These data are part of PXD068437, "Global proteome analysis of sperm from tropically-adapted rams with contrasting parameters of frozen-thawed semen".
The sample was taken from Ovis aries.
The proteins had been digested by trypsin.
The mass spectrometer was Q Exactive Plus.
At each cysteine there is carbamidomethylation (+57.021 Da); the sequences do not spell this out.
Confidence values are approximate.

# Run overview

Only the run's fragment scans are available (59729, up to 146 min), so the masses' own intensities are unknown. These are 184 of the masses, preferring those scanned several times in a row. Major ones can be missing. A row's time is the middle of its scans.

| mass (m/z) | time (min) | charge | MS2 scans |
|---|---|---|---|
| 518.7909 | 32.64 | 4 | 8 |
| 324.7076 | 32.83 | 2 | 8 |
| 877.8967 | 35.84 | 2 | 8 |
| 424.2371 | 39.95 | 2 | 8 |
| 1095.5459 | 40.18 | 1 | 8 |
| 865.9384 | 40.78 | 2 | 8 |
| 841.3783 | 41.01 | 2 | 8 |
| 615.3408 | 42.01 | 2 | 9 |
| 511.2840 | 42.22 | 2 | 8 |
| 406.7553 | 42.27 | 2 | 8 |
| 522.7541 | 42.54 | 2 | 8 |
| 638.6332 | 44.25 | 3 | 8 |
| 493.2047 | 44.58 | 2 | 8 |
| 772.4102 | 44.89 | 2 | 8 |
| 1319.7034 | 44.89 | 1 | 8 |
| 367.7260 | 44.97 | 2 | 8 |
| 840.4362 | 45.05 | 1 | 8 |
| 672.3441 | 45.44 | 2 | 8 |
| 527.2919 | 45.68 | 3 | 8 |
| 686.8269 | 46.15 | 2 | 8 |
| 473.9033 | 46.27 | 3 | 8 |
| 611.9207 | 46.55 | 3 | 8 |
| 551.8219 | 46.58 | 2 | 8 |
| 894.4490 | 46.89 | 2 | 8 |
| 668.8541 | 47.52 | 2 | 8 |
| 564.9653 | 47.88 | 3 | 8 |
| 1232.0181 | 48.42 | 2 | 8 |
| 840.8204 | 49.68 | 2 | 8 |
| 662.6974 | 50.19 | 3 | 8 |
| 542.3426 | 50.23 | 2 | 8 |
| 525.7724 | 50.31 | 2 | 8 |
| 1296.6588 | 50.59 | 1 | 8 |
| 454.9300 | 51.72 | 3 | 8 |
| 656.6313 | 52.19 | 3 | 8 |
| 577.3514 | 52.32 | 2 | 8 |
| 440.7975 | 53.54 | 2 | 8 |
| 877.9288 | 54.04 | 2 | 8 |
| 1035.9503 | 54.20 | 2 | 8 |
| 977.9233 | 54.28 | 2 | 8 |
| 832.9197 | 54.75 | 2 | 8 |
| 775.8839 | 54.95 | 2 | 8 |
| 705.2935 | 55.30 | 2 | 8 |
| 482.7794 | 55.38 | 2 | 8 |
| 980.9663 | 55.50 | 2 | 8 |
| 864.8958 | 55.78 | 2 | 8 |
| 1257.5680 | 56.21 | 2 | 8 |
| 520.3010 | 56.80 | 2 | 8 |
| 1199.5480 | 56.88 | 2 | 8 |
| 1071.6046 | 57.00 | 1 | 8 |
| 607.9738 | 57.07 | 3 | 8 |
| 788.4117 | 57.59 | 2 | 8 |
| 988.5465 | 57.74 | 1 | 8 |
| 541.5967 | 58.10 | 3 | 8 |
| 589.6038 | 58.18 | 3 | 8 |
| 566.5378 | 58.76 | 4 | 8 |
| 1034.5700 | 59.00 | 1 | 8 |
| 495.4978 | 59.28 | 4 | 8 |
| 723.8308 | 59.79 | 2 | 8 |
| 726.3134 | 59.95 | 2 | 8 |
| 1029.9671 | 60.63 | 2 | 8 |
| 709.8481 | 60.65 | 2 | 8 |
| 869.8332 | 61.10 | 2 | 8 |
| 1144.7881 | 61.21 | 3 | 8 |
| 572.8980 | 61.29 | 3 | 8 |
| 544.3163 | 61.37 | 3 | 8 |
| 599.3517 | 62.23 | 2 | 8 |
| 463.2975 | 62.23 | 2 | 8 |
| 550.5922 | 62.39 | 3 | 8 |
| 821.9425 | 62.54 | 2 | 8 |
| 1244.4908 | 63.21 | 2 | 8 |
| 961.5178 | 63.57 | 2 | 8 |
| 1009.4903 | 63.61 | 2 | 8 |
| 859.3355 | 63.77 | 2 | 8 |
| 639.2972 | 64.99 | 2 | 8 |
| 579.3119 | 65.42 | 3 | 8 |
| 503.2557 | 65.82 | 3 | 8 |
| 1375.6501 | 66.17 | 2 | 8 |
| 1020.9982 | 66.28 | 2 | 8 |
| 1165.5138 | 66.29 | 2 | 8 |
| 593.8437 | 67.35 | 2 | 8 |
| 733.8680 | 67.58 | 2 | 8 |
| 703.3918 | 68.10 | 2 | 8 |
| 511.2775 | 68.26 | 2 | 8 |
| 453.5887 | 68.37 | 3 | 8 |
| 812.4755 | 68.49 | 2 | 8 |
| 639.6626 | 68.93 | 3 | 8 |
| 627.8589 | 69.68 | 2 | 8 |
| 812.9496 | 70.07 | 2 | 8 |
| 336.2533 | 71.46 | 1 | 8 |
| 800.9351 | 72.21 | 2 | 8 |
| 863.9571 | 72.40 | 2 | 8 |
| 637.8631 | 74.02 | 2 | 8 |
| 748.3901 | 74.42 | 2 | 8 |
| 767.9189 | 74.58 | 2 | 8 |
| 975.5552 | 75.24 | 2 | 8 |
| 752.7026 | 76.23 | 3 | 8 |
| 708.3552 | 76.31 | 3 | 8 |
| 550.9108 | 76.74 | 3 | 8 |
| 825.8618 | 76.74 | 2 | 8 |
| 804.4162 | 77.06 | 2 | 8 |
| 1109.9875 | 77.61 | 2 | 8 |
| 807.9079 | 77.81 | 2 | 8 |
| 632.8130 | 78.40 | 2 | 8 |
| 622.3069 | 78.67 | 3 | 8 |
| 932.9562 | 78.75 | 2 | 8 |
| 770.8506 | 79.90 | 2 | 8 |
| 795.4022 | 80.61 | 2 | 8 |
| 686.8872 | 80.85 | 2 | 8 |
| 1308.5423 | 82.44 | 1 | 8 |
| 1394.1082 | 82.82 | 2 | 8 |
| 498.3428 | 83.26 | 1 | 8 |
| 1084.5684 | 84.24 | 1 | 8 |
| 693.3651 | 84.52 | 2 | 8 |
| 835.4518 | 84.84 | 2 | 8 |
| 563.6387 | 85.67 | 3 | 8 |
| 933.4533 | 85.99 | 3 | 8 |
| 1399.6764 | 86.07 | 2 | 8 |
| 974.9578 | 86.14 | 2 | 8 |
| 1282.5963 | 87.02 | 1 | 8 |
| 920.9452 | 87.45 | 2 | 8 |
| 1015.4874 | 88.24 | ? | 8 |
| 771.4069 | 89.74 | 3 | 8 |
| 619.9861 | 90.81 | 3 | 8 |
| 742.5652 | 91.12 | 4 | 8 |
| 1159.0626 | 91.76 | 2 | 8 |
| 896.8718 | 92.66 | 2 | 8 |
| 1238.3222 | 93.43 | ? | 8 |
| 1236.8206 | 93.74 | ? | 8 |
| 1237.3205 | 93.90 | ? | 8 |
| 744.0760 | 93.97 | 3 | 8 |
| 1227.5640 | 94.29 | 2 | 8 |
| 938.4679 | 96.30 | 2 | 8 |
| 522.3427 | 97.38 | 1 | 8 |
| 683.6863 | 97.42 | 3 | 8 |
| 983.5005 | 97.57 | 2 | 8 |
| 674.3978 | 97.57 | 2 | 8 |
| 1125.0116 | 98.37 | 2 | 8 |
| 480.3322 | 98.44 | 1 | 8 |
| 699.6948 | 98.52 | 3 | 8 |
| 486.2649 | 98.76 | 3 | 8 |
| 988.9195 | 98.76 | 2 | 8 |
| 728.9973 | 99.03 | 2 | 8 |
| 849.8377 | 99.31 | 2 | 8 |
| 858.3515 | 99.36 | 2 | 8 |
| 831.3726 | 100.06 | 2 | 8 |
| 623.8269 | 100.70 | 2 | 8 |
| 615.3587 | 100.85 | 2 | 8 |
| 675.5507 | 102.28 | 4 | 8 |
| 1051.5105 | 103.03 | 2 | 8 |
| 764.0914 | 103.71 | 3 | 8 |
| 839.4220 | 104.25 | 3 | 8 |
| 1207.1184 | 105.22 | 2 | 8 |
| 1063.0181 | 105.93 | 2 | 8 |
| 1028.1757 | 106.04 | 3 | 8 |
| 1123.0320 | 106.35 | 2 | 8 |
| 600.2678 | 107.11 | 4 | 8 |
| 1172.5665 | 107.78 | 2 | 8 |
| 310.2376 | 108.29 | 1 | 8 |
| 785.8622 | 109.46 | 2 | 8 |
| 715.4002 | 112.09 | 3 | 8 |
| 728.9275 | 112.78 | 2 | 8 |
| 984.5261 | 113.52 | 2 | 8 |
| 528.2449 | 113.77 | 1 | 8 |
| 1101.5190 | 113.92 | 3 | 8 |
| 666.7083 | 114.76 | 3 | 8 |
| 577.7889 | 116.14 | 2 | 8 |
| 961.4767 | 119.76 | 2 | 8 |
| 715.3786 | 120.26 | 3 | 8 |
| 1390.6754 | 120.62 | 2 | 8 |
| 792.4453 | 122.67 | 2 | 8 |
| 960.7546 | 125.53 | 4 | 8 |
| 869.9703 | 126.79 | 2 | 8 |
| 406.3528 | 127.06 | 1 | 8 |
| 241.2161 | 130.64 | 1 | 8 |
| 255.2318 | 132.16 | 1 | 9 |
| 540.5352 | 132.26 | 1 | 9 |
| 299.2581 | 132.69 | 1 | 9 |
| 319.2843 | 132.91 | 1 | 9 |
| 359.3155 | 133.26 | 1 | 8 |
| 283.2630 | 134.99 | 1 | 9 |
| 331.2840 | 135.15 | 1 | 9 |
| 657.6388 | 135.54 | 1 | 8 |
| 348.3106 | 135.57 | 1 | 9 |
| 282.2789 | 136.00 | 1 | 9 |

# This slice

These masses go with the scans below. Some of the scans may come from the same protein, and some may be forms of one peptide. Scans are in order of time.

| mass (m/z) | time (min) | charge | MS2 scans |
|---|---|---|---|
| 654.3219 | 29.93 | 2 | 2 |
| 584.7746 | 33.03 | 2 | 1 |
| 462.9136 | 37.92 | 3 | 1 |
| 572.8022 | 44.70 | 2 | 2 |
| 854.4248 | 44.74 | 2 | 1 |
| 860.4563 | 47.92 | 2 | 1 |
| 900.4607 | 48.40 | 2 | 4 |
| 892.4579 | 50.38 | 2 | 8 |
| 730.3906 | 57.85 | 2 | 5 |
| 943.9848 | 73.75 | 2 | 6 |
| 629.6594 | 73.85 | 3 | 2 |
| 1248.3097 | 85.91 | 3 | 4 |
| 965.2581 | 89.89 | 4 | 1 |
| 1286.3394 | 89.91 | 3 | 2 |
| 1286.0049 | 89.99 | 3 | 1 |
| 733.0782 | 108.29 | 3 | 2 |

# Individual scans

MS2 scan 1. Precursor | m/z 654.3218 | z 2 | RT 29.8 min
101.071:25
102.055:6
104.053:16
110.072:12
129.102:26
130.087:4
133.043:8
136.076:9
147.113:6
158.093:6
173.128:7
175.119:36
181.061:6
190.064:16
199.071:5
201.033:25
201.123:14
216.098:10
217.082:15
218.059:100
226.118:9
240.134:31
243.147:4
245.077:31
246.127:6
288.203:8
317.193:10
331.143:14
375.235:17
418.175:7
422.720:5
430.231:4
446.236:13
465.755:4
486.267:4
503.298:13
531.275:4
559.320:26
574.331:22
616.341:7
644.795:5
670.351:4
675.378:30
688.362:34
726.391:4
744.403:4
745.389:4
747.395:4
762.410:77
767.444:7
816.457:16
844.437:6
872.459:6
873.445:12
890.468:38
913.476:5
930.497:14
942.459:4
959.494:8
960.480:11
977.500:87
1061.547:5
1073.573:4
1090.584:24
Leading candidate: GCLSQSTAQSLR
Match probability: 99%
From: Uncharacterized protein (IQCN, A0AC11ESG5)
Explained peaks: b2 218.059, y9 977.500, y7 762.410, y8 890.468, y1 175.119, y6 675.378, Q immonium 101.071, y10 1090.584, y5 574.331, y3 375.235, a2 190.064, b3 331.143, int. LS 201.123, y4 503.298, y8-NH3 873.445, y9-NH3 960.480, int. SQ 216.098, C(cam) immonium 133.043, y2 288.203, y9-H2O 959.494, b4 418.175, int. LS-CO 173.128, y1-NH3 158.093, y8-H2O 872.459, y4-NH3 486.267, y7-NH3 745.389, y7-H2O 744.403

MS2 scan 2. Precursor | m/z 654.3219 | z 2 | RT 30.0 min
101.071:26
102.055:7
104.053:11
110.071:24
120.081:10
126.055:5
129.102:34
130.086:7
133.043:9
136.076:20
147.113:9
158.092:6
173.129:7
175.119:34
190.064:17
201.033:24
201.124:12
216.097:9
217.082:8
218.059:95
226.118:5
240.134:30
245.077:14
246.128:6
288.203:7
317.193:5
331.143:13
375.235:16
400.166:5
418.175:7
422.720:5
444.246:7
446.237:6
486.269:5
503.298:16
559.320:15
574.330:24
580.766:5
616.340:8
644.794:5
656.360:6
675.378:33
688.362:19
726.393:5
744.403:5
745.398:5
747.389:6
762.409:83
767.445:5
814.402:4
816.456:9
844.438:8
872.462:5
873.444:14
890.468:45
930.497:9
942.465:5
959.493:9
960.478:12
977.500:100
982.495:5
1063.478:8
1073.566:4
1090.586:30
The same precursor as scan 1 and at about the same time. Recurring here: scan 1's y3, y4, y5, y6, y7, y8, y9 and y10.
Leading candidate: GCLSQSTAQSLR
Match probability: 99%
From: Uncharacterized protein (IQCN, A0AC11ESG5)
Explained peaks: y9 977.500, b2 218.059, y7 762.409, y8 890.468, y1 175.119, y6 675.378, y10 1090.586, Q immonium 101.071, y5 574.330, a2 190.064, y3 375.235, y4 503.298, y8-NH3 873.444, b3 331.143, int. LS 201.124, y9-NH3 960.478, int. SQ 216.097, y9-H2O 959.493, C(cam) immonium 133.043, y2 288.203, int. LS-CO 173.129, b4 418.175, y1-NH3 158.092, y8-H2O 872.462, y7-H2O 744.403, b4-H2O 400.166, y4-NH3 486.269, y10-NH3 1073.566

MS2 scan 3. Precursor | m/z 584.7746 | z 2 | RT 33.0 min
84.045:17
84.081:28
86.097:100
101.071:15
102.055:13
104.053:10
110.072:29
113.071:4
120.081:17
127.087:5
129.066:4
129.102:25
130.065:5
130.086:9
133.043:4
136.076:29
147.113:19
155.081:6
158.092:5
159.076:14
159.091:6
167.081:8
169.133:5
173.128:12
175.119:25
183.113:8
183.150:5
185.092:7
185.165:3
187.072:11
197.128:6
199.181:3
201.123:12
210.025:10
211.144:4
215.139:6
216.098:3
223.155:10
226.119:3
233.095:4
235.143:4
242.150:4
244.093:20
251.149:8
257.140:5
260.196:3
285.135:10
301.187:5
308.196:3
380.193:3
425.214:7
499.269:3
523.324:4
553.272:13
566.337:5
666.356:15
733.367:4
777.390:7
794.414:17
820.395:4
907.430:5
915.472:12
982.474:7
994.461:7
Leading candidate: DAGMQLQSYR
Match probability: 99%
From: Glutamic-oxaloacetic transaminase 2 (GOT2, A0AC11BLC2)
Explained peaks: L/I immonium 86.097, Y immonium 136.076, y1 175.119, b3 244.093, Q-NH3 immonium 84.045, y6 794.414, Q immonium 101.071, y5 666.356, a2 159.076, y4 553.272, b2 187.072, M immonium 104.053, y3 425.214, y8 982.474, y6-NH3 777.390, y1-NH3 158.092, int. QL 242.150, int. AG 129.066, a3 216.098

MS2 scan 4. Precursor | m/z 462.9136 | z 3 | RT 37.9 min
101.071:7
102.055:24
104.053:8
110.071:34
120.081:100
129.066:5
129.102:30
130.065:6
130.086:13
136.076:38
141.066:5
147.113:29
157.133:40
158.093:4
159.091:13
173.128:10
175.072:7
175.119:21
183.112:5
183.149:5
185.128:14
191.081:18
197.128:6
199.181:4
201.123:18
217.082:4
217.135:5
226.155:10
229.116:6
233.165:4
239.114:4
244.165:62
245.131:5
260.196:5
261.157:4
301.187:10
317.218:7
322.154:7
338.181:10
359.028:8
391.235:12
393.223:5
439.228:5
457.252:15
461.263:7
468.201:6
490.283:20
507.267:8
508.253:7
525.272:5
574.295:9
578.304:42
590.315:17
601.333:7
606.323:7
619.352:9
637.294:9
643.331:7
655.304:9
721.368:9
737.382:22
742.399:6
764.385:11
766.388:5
Leading candidate: SIHTSELEVFPK
Match probability: 99%
From: HIT domain-containing protein (JEQ12_009048, A0A836D8U0)
Explained peaks: F immonium 120.081, y2 244.165, H immonium 110.071, y1-H2O 129.102, y1 147.113, E immonium 102.055, b2 201.123, y1-NH3 130.086, y3 391.235, b3 338.181, a2 173.128, y2-H2O 226.155, b6 655.304, b6-H2O 637.294, b5-H2O 508.253, y5-H2O 601.333, b4 439.228, b2-H2O 183.112

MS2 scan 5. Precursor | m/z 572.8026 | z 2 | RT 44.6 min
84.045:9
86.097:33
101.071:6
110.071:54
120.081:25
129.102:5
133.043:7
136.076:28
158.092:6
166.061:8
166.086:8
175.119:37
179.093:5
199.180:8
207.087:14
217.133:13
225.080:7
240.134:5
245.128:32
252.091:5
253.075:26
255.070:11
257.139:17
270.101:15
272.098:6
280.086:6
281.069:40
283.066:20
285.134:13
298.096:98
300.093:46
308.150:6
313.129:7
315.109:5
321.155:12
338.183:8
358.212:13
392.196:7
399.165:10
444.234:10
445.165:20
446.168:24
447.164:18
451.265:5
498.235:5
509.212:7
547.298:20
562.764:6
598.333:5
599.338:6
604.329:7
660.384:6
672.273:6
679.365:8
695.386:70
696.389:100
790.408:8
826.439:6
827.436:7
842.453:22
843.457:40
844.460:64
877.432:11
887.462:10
Leading candidate: GTVPWDVVGSK
Match probability: 90%
From: Uncharacterized protein (IQCN, A0AC11ESG5)
Explained peaks: y8 887.462, y8++ 444.234, y7 790.408, y6 604.329, b3-H2O 240.134, y1-H2O 129.102

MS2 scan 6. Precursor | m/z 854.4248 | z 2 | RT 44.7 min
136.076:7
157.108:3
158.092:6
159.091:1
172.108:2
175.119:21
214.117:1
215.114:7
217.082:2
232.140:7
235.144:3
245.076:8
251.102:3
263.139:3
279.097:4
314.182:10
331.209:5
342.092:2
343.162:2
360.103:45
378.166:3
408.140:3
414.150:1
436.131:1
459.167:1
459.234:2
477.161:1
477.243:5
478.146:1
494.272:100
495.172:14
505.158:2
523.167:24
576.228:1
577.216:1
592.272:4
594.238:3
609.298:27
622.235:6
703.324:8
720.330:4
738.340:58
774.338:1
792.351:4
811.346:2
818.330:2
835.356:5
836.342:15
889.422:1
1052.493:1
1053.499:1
Leading candidate: VNELSLYSVPEDQSK
Match probability: 90%
From: Apolipoprotein O (APOO, A0AC11EHK5)
Explained peaks: y6 703.324, Y immonium 136.076, b3 343.162, b2 214.117, y8 889.422, y9 iso1 1053.499, y9 1052.493

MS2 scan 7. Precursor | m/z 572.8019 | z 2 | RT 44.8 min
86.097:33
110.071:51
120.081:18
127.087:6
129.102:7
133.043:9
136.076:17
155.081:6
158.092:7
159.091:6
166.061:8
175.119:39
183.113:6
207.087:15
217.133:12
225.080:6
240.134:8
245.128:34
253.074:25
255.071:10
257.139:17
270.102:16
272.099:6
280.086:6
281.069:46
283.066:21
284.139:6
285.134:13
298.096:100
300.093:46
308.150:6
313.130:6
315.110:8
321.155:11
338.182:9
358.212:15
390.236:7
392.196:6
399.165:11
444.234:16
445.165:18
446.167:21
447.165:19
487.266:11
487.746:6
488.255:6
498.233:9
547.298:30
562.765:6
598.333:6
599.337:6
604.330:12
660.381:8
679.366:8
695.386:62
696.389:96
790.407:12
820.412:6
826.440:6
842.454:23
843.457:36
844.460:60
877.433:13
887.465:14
Same precursor as scan 5 and at about the same time. The peaks in common include scan 5's y6, y7, y8 and y8++.
Leading candidate: GTVPWDVVGSK
Match probability: 90%
From: Uncharacterized protein (IQCN, A0AC11ESG5)
Explained peaks: y8++ 444.234, y8 887.465, y7 790.407, y6 604.330, b3-H2O 240.134, y4 390.236, y1-H2O 129.102, W immonium 159.091

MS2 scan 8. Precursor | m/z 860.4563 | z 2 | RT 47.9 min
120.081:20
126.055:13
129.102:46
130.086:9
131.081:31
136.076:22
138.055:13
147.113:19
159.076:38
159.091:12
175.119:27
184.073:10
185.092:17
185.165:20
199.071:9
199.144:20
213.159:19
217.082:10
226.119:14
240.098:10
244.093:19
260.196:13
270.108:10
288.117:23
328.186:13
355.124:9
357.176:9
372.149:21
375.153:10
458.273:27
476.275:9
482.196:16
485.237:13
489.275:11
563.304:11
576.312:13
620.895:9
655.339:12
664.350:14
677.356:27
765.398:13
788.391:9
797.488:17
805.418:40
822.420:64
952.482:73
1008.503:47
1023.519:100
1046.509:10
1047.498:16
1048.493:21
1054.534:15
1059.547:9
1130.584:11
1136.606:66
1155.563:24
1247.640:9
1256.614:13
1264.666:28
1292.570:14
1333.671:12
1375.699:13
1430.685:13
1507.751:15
Leading candidate: VLDQQLAFQTSSLNR
Match probability: 99%
From: HIT domain-containing protein (JEQ12_009048, A0A836D8U0)
Explained peaks: y9 1023.519, y8 952.482, y10 1136.606, y7 805.418, y11 1264.666, y6 677.356, y1 175.119, int. DQQ 372.149, F immonium 120.081, a2 185.165, b2 213.159, y13 1507.751, y5 576.312, b3 328.186, int. LDQQ 485.237, y12-NH3 1375.699, y4 489.275, y7-NH3 788.391, int. LDQ 357.176, y11-NH3 1247.640
Another precursor seems to contribute: SAESSTFWGTTSSELK, charge 2, m/z 859.40; its peaks: y1 147.113, b2 159.076, y2 260.196, b3 288.117, b4 375.153, y5 563.304, y6 664.350, y7 765.398, y8 822.420, y9 1008.503, y10 1155.563, y11 1256.614, y13 1430.685

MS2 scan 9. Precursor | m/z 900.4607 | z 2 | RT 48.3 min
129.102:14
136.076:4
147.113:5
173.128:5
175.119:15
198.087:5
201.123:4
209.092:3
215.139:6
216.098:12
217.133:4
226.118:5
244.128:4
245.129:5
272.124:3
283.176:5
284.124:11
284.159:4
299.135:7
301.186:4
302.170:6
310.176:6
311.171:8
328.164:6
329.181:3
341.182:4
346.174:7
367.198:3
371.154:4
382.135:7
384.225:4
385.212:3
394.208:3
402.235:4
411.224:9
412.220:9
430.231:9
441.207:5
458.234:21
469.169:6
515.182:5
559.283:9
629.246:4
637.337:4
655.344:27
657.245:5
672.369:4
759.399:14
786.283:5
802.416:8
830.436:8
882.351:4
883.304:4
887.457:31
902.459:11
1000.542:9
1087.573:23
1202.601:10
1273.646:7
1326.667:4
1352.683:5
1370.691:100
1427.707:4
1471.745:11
Leading candidate: GASLTPADSLGASLTPADR
Match probability: 99%
From: Uncharacterized protein (IQCN, A0AC11ESG5)
Explained peaks: y14 1370.691, y9 887.457, y6-NH3 655.344, y11 1087.573, y4 458.234, y1 175.119, y7 759.399, b3 216.098, int. PAD 284.124, y15 1471.745, y12 1202.601, y5 559.283, y10 1000.542, b5-H2O 412.220, b5 430.231, y8 830.436, b4-H2O 311.171, y13 1273.646, int. LT 215.139, int. SLT 302.170, b3-H2O 198.087, y14-H2O 1352.683, int. SL-CO 173.128, y4-NH3 441.207, int. PADS 371.154, a5 402.235, a4 301.186, int. SL 201.123, int. SLT-H2O 284.159, y6 672.369, b4 329.181

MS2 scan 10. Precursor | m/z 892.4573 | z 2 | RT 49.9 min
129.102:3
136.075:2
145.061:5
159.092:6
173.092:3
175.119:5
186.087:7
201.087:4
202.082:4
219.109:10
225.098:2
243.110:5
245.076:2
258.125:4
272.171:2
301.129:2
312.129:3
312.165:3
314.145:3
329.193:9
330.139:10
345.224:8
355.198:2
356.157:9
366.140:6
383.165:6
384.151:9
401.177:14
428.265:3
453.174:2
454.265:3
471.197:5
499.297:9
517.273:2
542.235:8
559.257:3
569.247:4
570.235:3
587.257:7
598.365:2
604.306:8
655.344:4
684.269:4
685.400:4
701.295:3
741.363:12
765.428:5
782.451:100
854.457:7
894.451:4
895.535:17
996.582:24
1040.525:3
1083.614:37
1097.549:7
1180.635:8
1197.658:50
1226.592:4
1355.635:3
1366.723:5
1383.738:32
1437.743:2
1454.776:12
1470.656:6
Leading candidate: SGGQAWNSTIPSVAVGPR
Match probability: 99%
From: Uncharacterized protein (IQCN, A0AC11ESG5)
Explained peaks: y8 782.451, y12 1197.658, y11 1083.614, y13 1383.738, y10 996.582, y9 895.535, b5 401.177, y14 1454.776, b4 330.139, y3 329.193, b5-NH3 384.151, y5 499.297, y12-NH3 1180.635, b6 587.257, int. GQ 186.087, W immonium 159.092, b5-H2O 383.165, y1 175.119, y8-NH3 765.428, int. GGQ 243.110, b2 145.061, b3 202.082, b6-H2O 569.247, b7-NH3 684.269, int. AW 258.125, y7 685.400, y4 428.265, b7 701.295, b6-NH3 570.235, y3-NH3 312.165, int. PSVAV 454.265, int. GGQA 314.145, b4-H2O 312.129, y6 598.365, int. PSVA 355.198, y2 272.171, int. WN 301.129, y14-NH3 1437.743

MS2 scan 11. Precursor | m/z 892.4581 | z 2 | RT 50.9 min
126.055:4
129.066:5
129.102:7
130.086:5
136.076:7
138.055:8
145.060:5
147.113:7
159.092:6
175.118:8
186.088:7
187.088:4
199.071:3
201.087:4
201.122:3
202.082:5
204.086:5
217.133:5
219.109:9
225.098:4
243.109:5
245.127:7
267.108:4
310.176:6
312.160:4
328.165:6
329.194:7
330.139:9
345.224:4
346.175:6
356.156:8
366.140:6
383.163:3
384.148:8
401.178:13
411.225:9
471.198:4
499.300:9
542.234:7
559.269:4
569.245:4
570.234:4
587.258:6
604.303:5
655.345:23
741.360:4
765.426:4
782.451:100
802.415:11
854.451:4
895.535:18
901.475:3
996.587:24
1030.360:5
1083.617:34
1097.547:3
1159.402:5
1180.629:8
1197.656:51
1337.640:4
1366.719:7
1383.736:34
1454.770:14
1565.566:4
The same precursor as scan 10. Shared peaks include that scan's y5, y8, y9, y10, y11, y12, y13 and y14.
Leading candidate: SGGQAWNSTIPSVAVGPR
Match probability: 99%
From: Uncharacterized protein (IQCN, A0AC11ESG5)
Explained peaks: y8 782.451, y12 1197.656, y11 1083.617, y13 1383.736, y10 996.587, y9 895.535, y14 1454.770, b5 401.178, y5 499.300, b4 330.139, y1 175.118, b5-NH3 384.148, y12-NH3 1180.629, int. GQ 186.088, y3 329.194, y13-NH3 1366.719, W immonium 159.092, b6 587.258, b2 145.060, b3 202.082, int. GGQ 243.109, b6-NH3 570.234, y8-NH3 765.426, b6-H2O 569.245, b5-H2O 383.163

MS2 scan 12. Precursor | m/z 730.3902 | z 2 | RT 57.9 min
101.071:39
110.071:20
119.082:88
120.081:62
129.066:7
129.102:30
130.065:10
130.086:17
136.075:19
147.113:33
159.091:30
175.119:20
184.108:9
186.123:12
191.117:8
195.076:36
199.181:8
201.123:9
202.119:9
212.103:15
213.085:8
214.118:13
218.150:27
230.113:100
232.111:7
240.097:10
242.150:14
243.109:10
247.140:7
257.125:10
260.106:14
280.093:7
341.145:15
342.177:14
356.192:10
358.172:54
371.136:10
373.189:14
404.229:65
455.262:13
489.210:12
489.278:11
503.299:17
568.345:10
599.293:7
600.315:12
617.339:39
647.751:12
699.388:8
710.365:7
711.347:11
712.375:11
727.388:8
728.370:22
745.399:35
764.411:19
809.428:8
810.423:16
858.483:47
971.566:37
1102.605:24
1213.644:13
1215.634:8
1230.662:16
Leading candidate: TQQMLLQNVWAK
Match probability: 99%
From: Uncharacterized protein (IQCN, A0AC11ESG5)
Explained peaks: b2 230.113, y3 404.229, b3 358.172, y7 858.483, Q immonium 101.071, y5 617.339, y8 971.566, y6 745.399, y1 147.113, y1-H2O 129.102, W immonium 159.091, y2 218.150, y9 1102.605, y6-NH3 728.370, y4 503.299, y1-NH3 130.086, y10 1230.662, b3-NH3 341.145, b2-H2O 212.103, int. QM 260.106, int. QNV 342.177, int. LQ 242.150, int. QML 373.189, int. LQNV 455.262, int. NV 214.118, y10-NH3 1213.644, b4 489.210, int. NV-CO 186.123, y5-NH3 600.315, int. QQ 257.125, int. LQN 356.192, int. QN 243.109, y2-NH3 201.123, a2 202.119, b2-NH3 213.085, int. QM-CO 232.111

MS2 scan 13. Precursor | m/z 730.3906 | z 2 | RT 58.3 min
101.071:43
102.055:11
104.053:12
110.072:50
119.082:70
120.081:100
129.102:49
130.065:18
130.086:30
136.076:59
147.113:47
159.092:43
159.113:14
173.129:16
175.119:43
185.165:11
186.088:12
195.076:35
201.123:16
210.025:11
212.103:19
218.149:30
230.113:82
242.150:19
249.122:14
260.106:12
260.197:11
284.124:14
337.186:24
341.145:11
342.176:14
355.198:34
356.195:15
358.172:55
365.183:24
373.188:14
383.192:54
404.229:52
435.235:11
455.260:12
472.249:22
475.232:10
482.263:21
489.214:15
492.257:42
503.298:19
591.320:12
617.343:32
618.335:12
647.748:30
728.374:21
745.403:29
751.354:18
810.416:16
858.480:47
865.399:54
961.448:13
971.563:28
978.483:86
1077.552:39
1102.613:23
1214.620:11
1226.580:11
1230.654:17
Same precursor as scan 12 and at about the same time. Recurring here: scan 12's y3, y4, y5, y6, y7, y8, y9 and y10.
Leading candidate: TQQMLLQNVWAK
Match probability: 99%
From: Uncharacterized protein (IQCN, A0AC11ESG5)
Explained peaks: b2 230.113, b3 358.172, y3 404.229, y1-H2O 129.102, y1 147.113, y7 858.480, W immonium 159.092, Q immonium 101.071, y5 617.343, y2 218.149, y1-NH3 130.086, y6 745.403, y8 971.563, y9 1102.613, y6-NH3 728.374, b2-H2O 212.103, y4 503.298, y10 1230.654, y2-NH3 201.123, int. LQN 356.195, b4 489.214, int. QNV 342.176, int. QML 373.188, M immonium 104.053, int. LQNV 455.260, b3-NH3 341.145

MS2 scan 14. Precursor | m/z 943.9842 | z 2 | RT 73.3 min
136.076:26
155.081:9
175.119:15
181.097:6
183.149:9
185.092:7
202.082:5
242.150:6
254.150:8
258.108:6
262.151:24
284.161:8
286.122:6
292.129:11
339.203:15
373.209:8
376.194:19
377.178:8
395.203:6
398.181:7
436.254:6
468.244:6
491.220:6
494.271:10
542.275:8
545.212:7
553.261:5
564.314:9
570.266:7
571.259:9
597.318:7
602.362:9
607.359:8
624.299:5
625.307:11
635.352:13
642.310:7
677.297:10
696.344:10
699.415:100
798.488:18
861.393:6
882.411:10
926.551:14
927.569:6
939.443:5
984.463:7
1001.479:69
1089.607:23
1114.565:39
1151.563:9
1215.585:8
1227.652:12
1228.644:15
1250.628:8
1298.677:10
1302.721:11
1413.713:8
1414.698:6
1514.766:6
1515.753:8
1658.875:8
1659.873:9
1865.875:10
Leading candidate: ASLTTDALLGPAVWDNSR
Match probability: 99%
From: Uncharacterized protein (IQCN, A0AC11ESG5)
Explained peaks: y9 1001.479, y10 1114.565, y2 262.151, y3 376.194, y1 175.119, int. LGPA 339.203, y11 1227.652, y5 677.297, y12 1298.677, b3-H2O 254.150, b4 373.209, y13 1413.713, b7-H2O 642.310, y14 1514.766, y4 491.220

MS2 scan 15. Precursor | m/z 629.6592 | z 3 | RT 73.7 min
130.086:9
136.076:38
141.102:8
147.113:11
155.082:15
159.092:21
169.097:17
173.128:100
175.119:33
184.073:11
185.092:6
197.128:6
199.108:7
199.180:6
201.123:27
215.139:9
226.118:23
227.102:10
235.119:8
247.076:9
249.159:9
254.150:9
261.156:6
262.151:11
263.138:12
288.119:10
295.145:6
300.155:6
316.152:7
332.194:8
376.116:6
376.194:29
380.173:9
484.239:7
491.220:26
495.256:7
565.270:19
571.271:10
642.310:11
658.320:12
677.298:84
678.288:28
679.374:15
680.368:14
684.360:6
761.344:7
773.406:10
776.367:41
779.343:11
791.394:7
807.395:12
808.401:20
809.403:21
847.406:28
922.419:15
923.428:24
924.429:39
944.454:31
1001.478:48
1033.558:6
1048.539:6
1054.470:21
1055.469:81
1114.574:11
The same neutral mass as scan 14, at another charge and at about the same time. Shared peaks include scan 14's y1, y2, y3, y4, y5, y9 and y10.
Leading candidate: ASLTTDALLGPAVWDNSR
Match probability: 99%
From: Uncharacterized protein (IQCN, A0AC11ESG5)
Explained peaks: y5 677.298, y9 1001.478, y6 776.367, y1 175.119, y8 944.454, y3 376.194, y7 847.406, y4 491.220, int. GPA 226.118, W immonium 159.092, y15++ 808.401, b7-H2O 642.310, y10 1114.574, y2 262.151, b8 773.406, b6-H2O 571.271, int. TDA 288.119, b3-H2O 254.150, y6-NH3++ 380.173, int. DAL 300.155

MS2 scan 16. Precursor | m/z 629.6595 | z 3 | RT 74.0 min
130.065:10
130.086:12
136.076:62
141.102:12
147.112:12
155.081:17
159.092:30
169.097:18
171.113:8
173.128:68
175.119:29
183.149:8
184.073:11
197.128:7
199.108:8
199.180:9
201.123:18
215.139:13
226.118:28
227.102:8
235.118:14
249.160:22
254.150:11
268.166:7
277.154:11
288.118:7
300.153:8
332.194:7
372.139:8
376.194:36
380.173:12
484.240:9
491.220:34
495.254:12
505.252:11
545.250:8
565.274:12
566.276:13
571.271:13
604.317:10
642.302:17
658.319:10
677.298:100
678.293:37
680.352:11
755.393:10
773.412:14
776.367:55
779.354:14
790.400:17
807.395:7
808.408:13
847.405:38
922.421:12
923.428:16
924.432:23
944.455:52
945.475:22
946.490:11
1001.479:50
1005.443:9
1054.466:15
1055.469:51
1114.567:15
Same precursor as scan 15 and at about the same time. Shared peaks include that scan's y4, y5, y6, y7, y8, y9, y10 and y15++.
Leading candidate: ASLTTDALLGPAVWDNSR
Match probability: 99%
From: Uncharacterized protein (IQCN, A0AC11ESG5)
Explained peaks: y5 677.298, int. SL-CO 173.128, y6 776.367, y8 944.455, y9 1001.479, y7 847.405, y3 376.194, y4 491.220, W immonium 159.092, y1 175.119, int. GPA 226.118, int. PA 169.097, int. SL 201.123, int. GP 155.081, y10 1114.567, int. LT 215.139, y15++ 808.408, b6-H2O 571.271, int. PA-CO 141.102, y6-NH3++ 380.173, b3-H2O 254.150, b8-H2O 755.393, int. LG 171.113, int. DAL 300.153, int. LT-H2O 197.128, int. TDA 288.118, int. LGP 268.166

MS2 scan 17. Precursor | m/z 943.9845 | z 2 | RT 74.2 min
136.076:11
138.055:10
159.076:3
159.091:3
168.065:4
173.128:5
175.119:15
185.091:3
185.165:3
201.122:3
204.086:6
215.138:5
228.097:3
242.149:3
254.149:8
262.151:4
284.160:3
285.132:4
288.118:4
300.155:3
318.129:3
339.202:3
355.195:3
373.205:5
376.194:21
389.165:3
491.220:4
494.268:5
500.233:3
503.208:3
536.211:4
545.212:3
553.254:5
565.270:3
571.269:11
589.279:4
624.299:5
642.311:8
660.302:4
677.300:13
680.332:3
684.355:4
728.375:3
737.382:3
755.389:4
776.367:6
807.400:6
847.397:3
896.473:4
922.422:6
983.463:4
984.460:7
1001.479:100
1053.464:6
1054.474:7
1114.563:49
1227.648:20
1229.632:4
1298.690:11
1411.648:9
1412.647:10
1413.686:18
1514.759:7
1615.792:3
The same precursor as scan 14. The peaks in common include scan 14's y3, y4, y5, y9, y10, y11, y12 and y14.
Leading candidate: ASLTTDALLGPAVWDNSR
Match probability: 99%
From: Uncharacterized protein (IQCN, A0AC11ESG5)
Explained peaks: y9 1001.479, y10 1114.563, y3 376.194, y11 1227.648, y1 175.119, y5 677.300, y12 1298.690, b6-H2O 571.269, b3-H2O 254.149, b7-H2O 642.311, y14 1514.759, y9-NH3 984.460, y6 776.367, int. SL-CO 173.128, b4 373.205, int. LT 215.138, y4 491.220, int. TDA 288.118, y9-H2O 983.463, b8-H2O 755.389, y2 262.151, b6 589.279, y15 1615.792, int. TTD 318.129, int. TTDA 389.165, b4-H2O 355.195, W immonium 159.091, int. SL 201.122, int. DAL 300.155, int. LGPA 339.202, b2 159.076, y7 847.397

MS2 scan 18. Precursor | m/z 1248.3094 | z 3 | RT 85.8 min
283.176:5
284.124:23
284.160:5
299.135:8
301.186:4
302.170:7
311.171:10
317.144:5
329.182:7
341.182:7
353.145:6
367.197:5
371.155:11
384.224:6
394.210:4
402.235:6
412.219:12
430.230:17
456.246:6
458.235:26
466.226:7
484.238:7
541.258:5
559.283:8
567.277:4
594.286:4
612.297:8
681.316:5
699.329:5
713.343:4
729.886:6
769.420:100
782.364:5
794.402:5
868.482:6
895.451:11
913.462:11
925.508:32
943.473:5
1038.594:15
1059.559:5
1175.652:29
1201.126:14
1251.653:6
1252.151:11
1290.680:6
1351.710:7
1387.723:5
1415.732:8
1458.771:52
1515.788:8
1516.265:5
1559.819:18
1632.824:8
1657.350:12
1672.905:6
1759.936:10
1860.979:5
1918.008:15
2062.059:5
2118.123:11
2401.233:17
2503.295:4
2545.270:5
Leading candidate: GASLTPADSLGASLTPADSLGTSLTPADHLGVPLTPADR
Match probability: 99%
From: Uncharacterized protein (IQCN, A0AC11ESG5)
Explained peaks: y7 769.420, y14 1458.771, y9 925.508, y11 1175.652, y4 458.235, int. PAD 284.124, y15 1559.819, y24 2401.233, b5 430.230, y19 1918.008, y10 1038.594, y24++ 1201.126, b5-H2O 412.219, y34++ 1657.350, y25++ iso1 1252.151, b10-H2O 895.451, y21 2118.123, b10 913.462, int. PADS 371.155, y17 1759.936, b4-H2O 311.171, y5 559.283, y29++ 1415.732, y31++ 1515.788, int. SLT 302.170, y27++ 1351.710, int. PADSL 484.238, b4 329.182, y25++ 1251.653, y8 868.482, y14++ 729.886, y16 1672.905, a5 402.235, y12 1290.680, y21++ 1059.559, b9-H2O 782.364, y18 1860.979, int. SLT-H2O 284.160, int. PADSLG 541.258, b8 713.343, a4 301.186

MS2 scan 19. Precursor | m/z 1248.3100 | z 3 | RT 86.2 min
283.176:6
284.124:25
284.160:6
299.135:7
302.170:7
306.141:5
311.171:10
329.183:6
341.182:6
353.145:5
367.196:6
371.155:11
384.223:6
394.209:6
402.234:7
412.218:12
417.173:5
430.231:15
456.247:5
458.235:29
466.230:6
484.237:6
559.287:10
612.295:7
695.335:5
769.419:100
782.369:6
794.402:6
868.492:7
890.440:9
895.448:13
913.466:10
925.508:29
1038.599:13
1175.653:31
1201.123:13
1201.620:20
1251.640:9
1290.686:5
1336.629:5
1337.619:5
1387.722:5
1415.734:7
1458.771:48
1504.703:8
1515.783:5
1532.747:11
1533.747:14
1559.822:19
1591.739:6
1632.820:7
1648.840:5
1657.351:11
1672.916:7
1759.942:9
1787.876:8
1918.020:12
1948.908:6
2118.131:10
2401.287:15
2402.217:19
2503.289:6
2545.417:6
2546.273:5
The same precursor as scan 18 and at about the same time. Shared peaks include scan 18's y17, y19, y21, y24++, y25++, y29++, y31++ and y34++.
Leading candidate: GASLTPADSLGASLTPADSLGTSLTPADHLGVPLTPADR
Match probability: 99%
From: Uncharacterized protein (IQCN, A0AC11ESG5)
Explained peaks: y7 769.419, y14 1458.771, y11 1175.653, y9 925.508, y4 458.235, int. PAD 284.124, y24++ iso1 1201.620, y15 1559.822, b5 430.231, y10 1038.599, b10-H2O 895.448, y24++ 1201.123, b5-H2O 412.218, y19 1918.020, y34++ 1657.351, int. PADS 371.155, b10 913.466, b4-H2O 311.171, y21 2118.131, y5 559.287, y25++ 1251.640, y17 1759.942, int. SLT 302.170, y29++ 1415.734, a5 402.234, y16 1672.916, y8 868.492, int. SLT-H2O 284.160, b9-H2O 782.369, b4 329.183, y12 1290.686, b8-H2O 695.335, y31++ 1515.783, y34-NH3++ 1648.840

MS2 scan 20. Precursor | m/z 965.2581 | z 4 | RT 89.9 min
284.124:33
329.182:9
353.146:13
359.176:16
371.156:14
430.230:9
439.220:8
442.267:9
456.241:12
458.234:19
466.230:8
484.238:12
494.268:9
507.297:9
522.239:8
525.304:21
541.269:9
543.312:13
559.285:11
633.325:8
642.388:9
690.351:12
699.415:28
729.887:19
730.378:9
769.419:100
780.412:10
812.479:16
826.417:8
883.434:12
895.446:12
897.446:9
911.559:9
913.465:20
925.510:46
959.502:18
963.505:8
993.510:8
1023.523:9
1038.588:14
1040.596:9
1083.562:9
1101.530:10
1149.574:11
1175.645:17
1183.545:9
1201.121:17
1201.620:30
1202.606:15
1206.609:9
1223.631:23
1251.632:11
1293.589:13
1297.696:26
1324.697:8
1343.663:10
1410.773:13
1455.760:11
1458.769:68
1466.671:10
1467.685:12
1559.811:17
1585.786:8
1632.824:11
Leading candidate: LGASLTPADSLGASLTPADSLGTSLTPADHLGVPLTPADR at M+2
Match probability: 90%
From: Uncharacterized protein (IQCN, A0AC11ESG5)
Explained peaks: y7 769.419, y14 1458.769, y9 925.510, int. PAD 284.124, y24++ iso1 1201.620, b14-H2O 1223.631, b6-H2O 525.304, b10 913.465, y14++ 729.887, y4 458.234, y19++ 959.502, y15 1559.811, y11 1175.645, y24++ 1201.121, y10 1038.588, int. PADS 371.156, b6 543.312, int. PADSL 484.238, b10-H2O 895.446, y5 559.285, b16 1455.760, y25++ 1251.632, y15++ 780.412, b5 442.267, b12 1083.562, b4 329.182, y5-H2O 541.269, b9 826.417

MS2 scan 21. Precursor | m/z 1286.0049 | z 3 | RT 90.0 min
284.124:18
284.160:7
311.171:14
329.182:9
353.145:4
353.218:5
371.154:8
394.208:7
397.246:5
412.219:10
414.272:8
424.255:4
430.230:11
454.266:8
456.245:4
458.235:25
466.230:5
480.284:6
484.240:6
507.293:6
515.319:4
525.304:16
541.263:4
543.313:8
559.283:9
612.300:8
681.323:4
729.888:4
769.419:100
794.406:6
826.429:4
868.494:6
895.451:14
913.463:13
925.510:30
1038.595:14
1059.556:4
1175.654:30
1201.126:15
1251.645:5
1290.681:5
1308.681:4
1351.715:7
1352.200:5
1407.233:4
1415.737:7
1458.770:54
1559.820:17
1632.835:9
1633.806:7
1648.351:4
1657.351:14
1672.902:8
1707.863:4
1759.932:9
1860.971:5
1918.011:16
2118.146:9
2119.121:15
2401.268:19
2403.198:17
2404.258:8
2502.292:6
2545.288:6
Against scan 19, the neutral mass is about 113.08 Da heavier. Recurring here: that scan's y15, y16, y17, y19, y24++, y25++, y29++ and y34++. Moved by the same mass: that scan's b5 to 543.313 (b6 here).
Leading candidate: LGASLTPADSLGASLTPADSLGTSLTPADHLGVPLTPADR
Match probability: 99%
From: Uncharacterized protein (IQCN, A0AC11ESG5)
Explained peaks: y7 769.419, y14 1458.770, y11 1175.654, y9 925.510, y4 458.235, int. PAD 284.124, y15 1559.820, b6-H2O 525.304, y19 1918.011, y24++ 1201.126, b10-H2O 895.451, y34++ 1657.351, y10 1038.595, b4-H2O 311.171, b10 913.463, y17 1759.932, b4 329.182, y5 559.283, b6 543.313, int. PADS 371.154, y16 1672.902, y27++ 1351.715, y29++ 1415.737, y25 2502.292, int. PLTPA 480.284, y8 868.494, int. PADSL 484.240, y25++ 1251.645, y12 1290.681, y18 1860.971, y21++ 1059.556, int. PADSLG 541.263, y14++ 729.888, y35++ 1707.863, y29-NH3++ 1407.233, a6 515.319, y34-H2O++ 1648.351, b9 826.429, b5-H2O 424.255

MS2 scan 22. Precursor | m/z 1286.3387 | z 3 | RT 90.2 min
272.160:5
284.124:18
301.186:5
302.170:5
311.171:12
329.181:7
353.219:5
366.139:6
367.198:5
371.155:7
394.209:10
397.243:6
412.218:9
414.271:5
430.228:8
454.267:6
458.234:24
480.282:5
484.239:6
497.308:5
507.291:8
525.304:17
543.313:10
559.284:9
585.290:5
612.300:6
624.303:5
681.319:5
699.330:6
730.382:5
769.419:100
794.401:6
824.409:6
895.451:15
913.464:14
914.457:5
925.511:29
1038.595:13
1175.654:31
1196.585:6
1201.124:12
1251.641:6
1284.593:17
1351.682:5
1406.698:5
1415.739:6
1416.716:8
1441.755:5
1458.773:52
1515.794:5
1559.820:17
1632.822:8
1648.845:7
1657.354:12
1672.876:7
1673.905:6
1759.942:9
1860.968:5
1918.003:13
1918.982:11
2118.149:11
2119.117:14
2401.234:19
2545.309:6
Leading candidate: LGASLTPADSLGASLTPADSLGTSLTPADHLGVPLTPADR at M+1
Match probability: 95%
From: Uncharacterized protein (IQCN, A0AC11ESG5)
Explained peaks: y7 769.419, y14 1458.773, y11 1175.654, y9 925.511, y4 458.234, y24 2401.234, int. PAD 284.124, y15 1559.820, b6-H2O 525.304, b10-H2O 895.451, b10 913.464, y10 1038.595, y19 1918.003, b4-H2O 311.171, y34++ 1657.354, y24++ 1201.124, b6 543.313, y5 559.284, y17 1759.942, int. PADS 371.155, y34-NH3++ 1648.845, b4 329.181, int. PADSL 484.239, y29++ 1415.739, y25++ 1251.641, int. PLTPA 480.282, int. SLT 302.170, int. ASL 272.160, y18 1860.968, a4 301.186, y31++ 1515.794, y14-NH3 1441.755

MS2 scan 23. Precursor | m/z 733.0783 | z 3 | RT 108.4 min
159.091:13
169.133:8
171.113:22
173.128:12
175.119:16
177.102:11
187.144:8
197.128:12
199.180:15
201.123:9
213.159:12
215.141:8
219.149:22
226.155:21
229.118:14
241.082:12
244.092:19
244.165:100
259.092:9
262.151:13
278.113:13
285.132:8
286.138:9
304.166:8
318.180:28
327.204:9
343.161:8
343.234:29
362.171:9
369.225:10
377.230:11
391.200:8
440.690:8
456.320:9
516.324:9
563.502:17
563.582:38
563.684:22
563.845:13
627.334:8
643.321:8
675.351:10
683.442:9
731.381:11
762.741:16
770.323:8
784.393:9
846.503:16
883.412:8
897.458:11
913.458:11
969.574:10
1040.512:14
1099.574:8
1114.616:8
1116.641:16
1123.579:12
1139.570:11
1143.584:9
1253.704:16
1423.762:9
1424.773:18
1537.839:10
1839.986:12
Leading candidate: no peptide assigned

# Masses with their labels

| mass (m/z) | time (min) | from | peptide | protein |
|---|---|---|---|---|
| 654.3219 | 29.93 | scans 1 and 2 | GCLSQSTAQSLR | IQCN |
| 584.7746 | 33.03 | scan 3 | DAGMQLQSYR | GOT2 |
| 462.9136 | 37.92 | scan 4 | SIHTSELEVFPK | HIT domain-containing protein (A0A836D8U0) |
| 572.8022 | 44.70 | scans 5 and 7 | GTVPWDVVGSK | IQCN |
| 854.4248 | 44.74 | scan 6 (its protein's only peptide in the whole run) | VNELSLYSVPEDQSK | APOO (rests on one peptide) |
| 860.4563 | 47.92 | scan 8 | VLDQQLAFQTSSLNR | HIT domain-containing protein (A0A836D8U0) |
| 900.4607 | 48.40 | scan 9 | GASLTPADSLGASLTPADR | IQCN |
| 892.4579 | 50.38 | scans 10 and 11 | SGGQAWNSTIPSVAVGPR | IQCN |
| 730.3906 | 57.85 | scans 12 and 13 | TQQMLLQNVWAK | IQCN |
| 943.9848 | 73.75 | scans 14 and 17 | ASLTTDALLGPAVWDNSR | IQCN |
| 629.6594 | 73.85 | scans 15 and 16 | ASLTTDALLGPAVWDNSR | IQCN |
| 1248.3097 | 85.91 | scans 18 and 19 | GASLTPADSLGASLTPADSLGTSLTPADHLGVPLTPADR | IQCN |
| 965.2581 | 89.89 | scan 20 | LGASLTPADSLGASLTPADSLGTSLTPADHLGVPLTPADR at M+2 | IQCN |
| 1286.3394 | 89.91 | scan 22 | LGASLTPADSLGASLTPADSLGTSLTPADHLGVPLTPADR at M+1 | IQCN |
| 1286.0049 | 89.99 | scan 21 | LGASLTPADSLGASLTPADSLGTSLTPADHLGVPLTPADR | IQCN |
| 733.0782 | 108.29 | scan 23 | no label | - |

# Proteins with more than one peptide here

- Scans 1, 2, 5, 7, 9, 10, 11, 12, 13, 14, 15, 16, 17, 18, 19, 20, 21 and 22: 8 peptides of Uncharacterized protein (IQCN, A0AC11ESG5). These scans cover residues 3285-3303, 3334-3373, 3392-3409, 3424-3434, 3523-3534, 3611-3622 and 3668-3685 of its 3692 residues.
- Scans 4 and 8: 2 peptides of HIT domain-containing protein (JEQ12_009048, A0A836D8U0). These scans cover residues 110-124 and 148-159 of its 460 residues.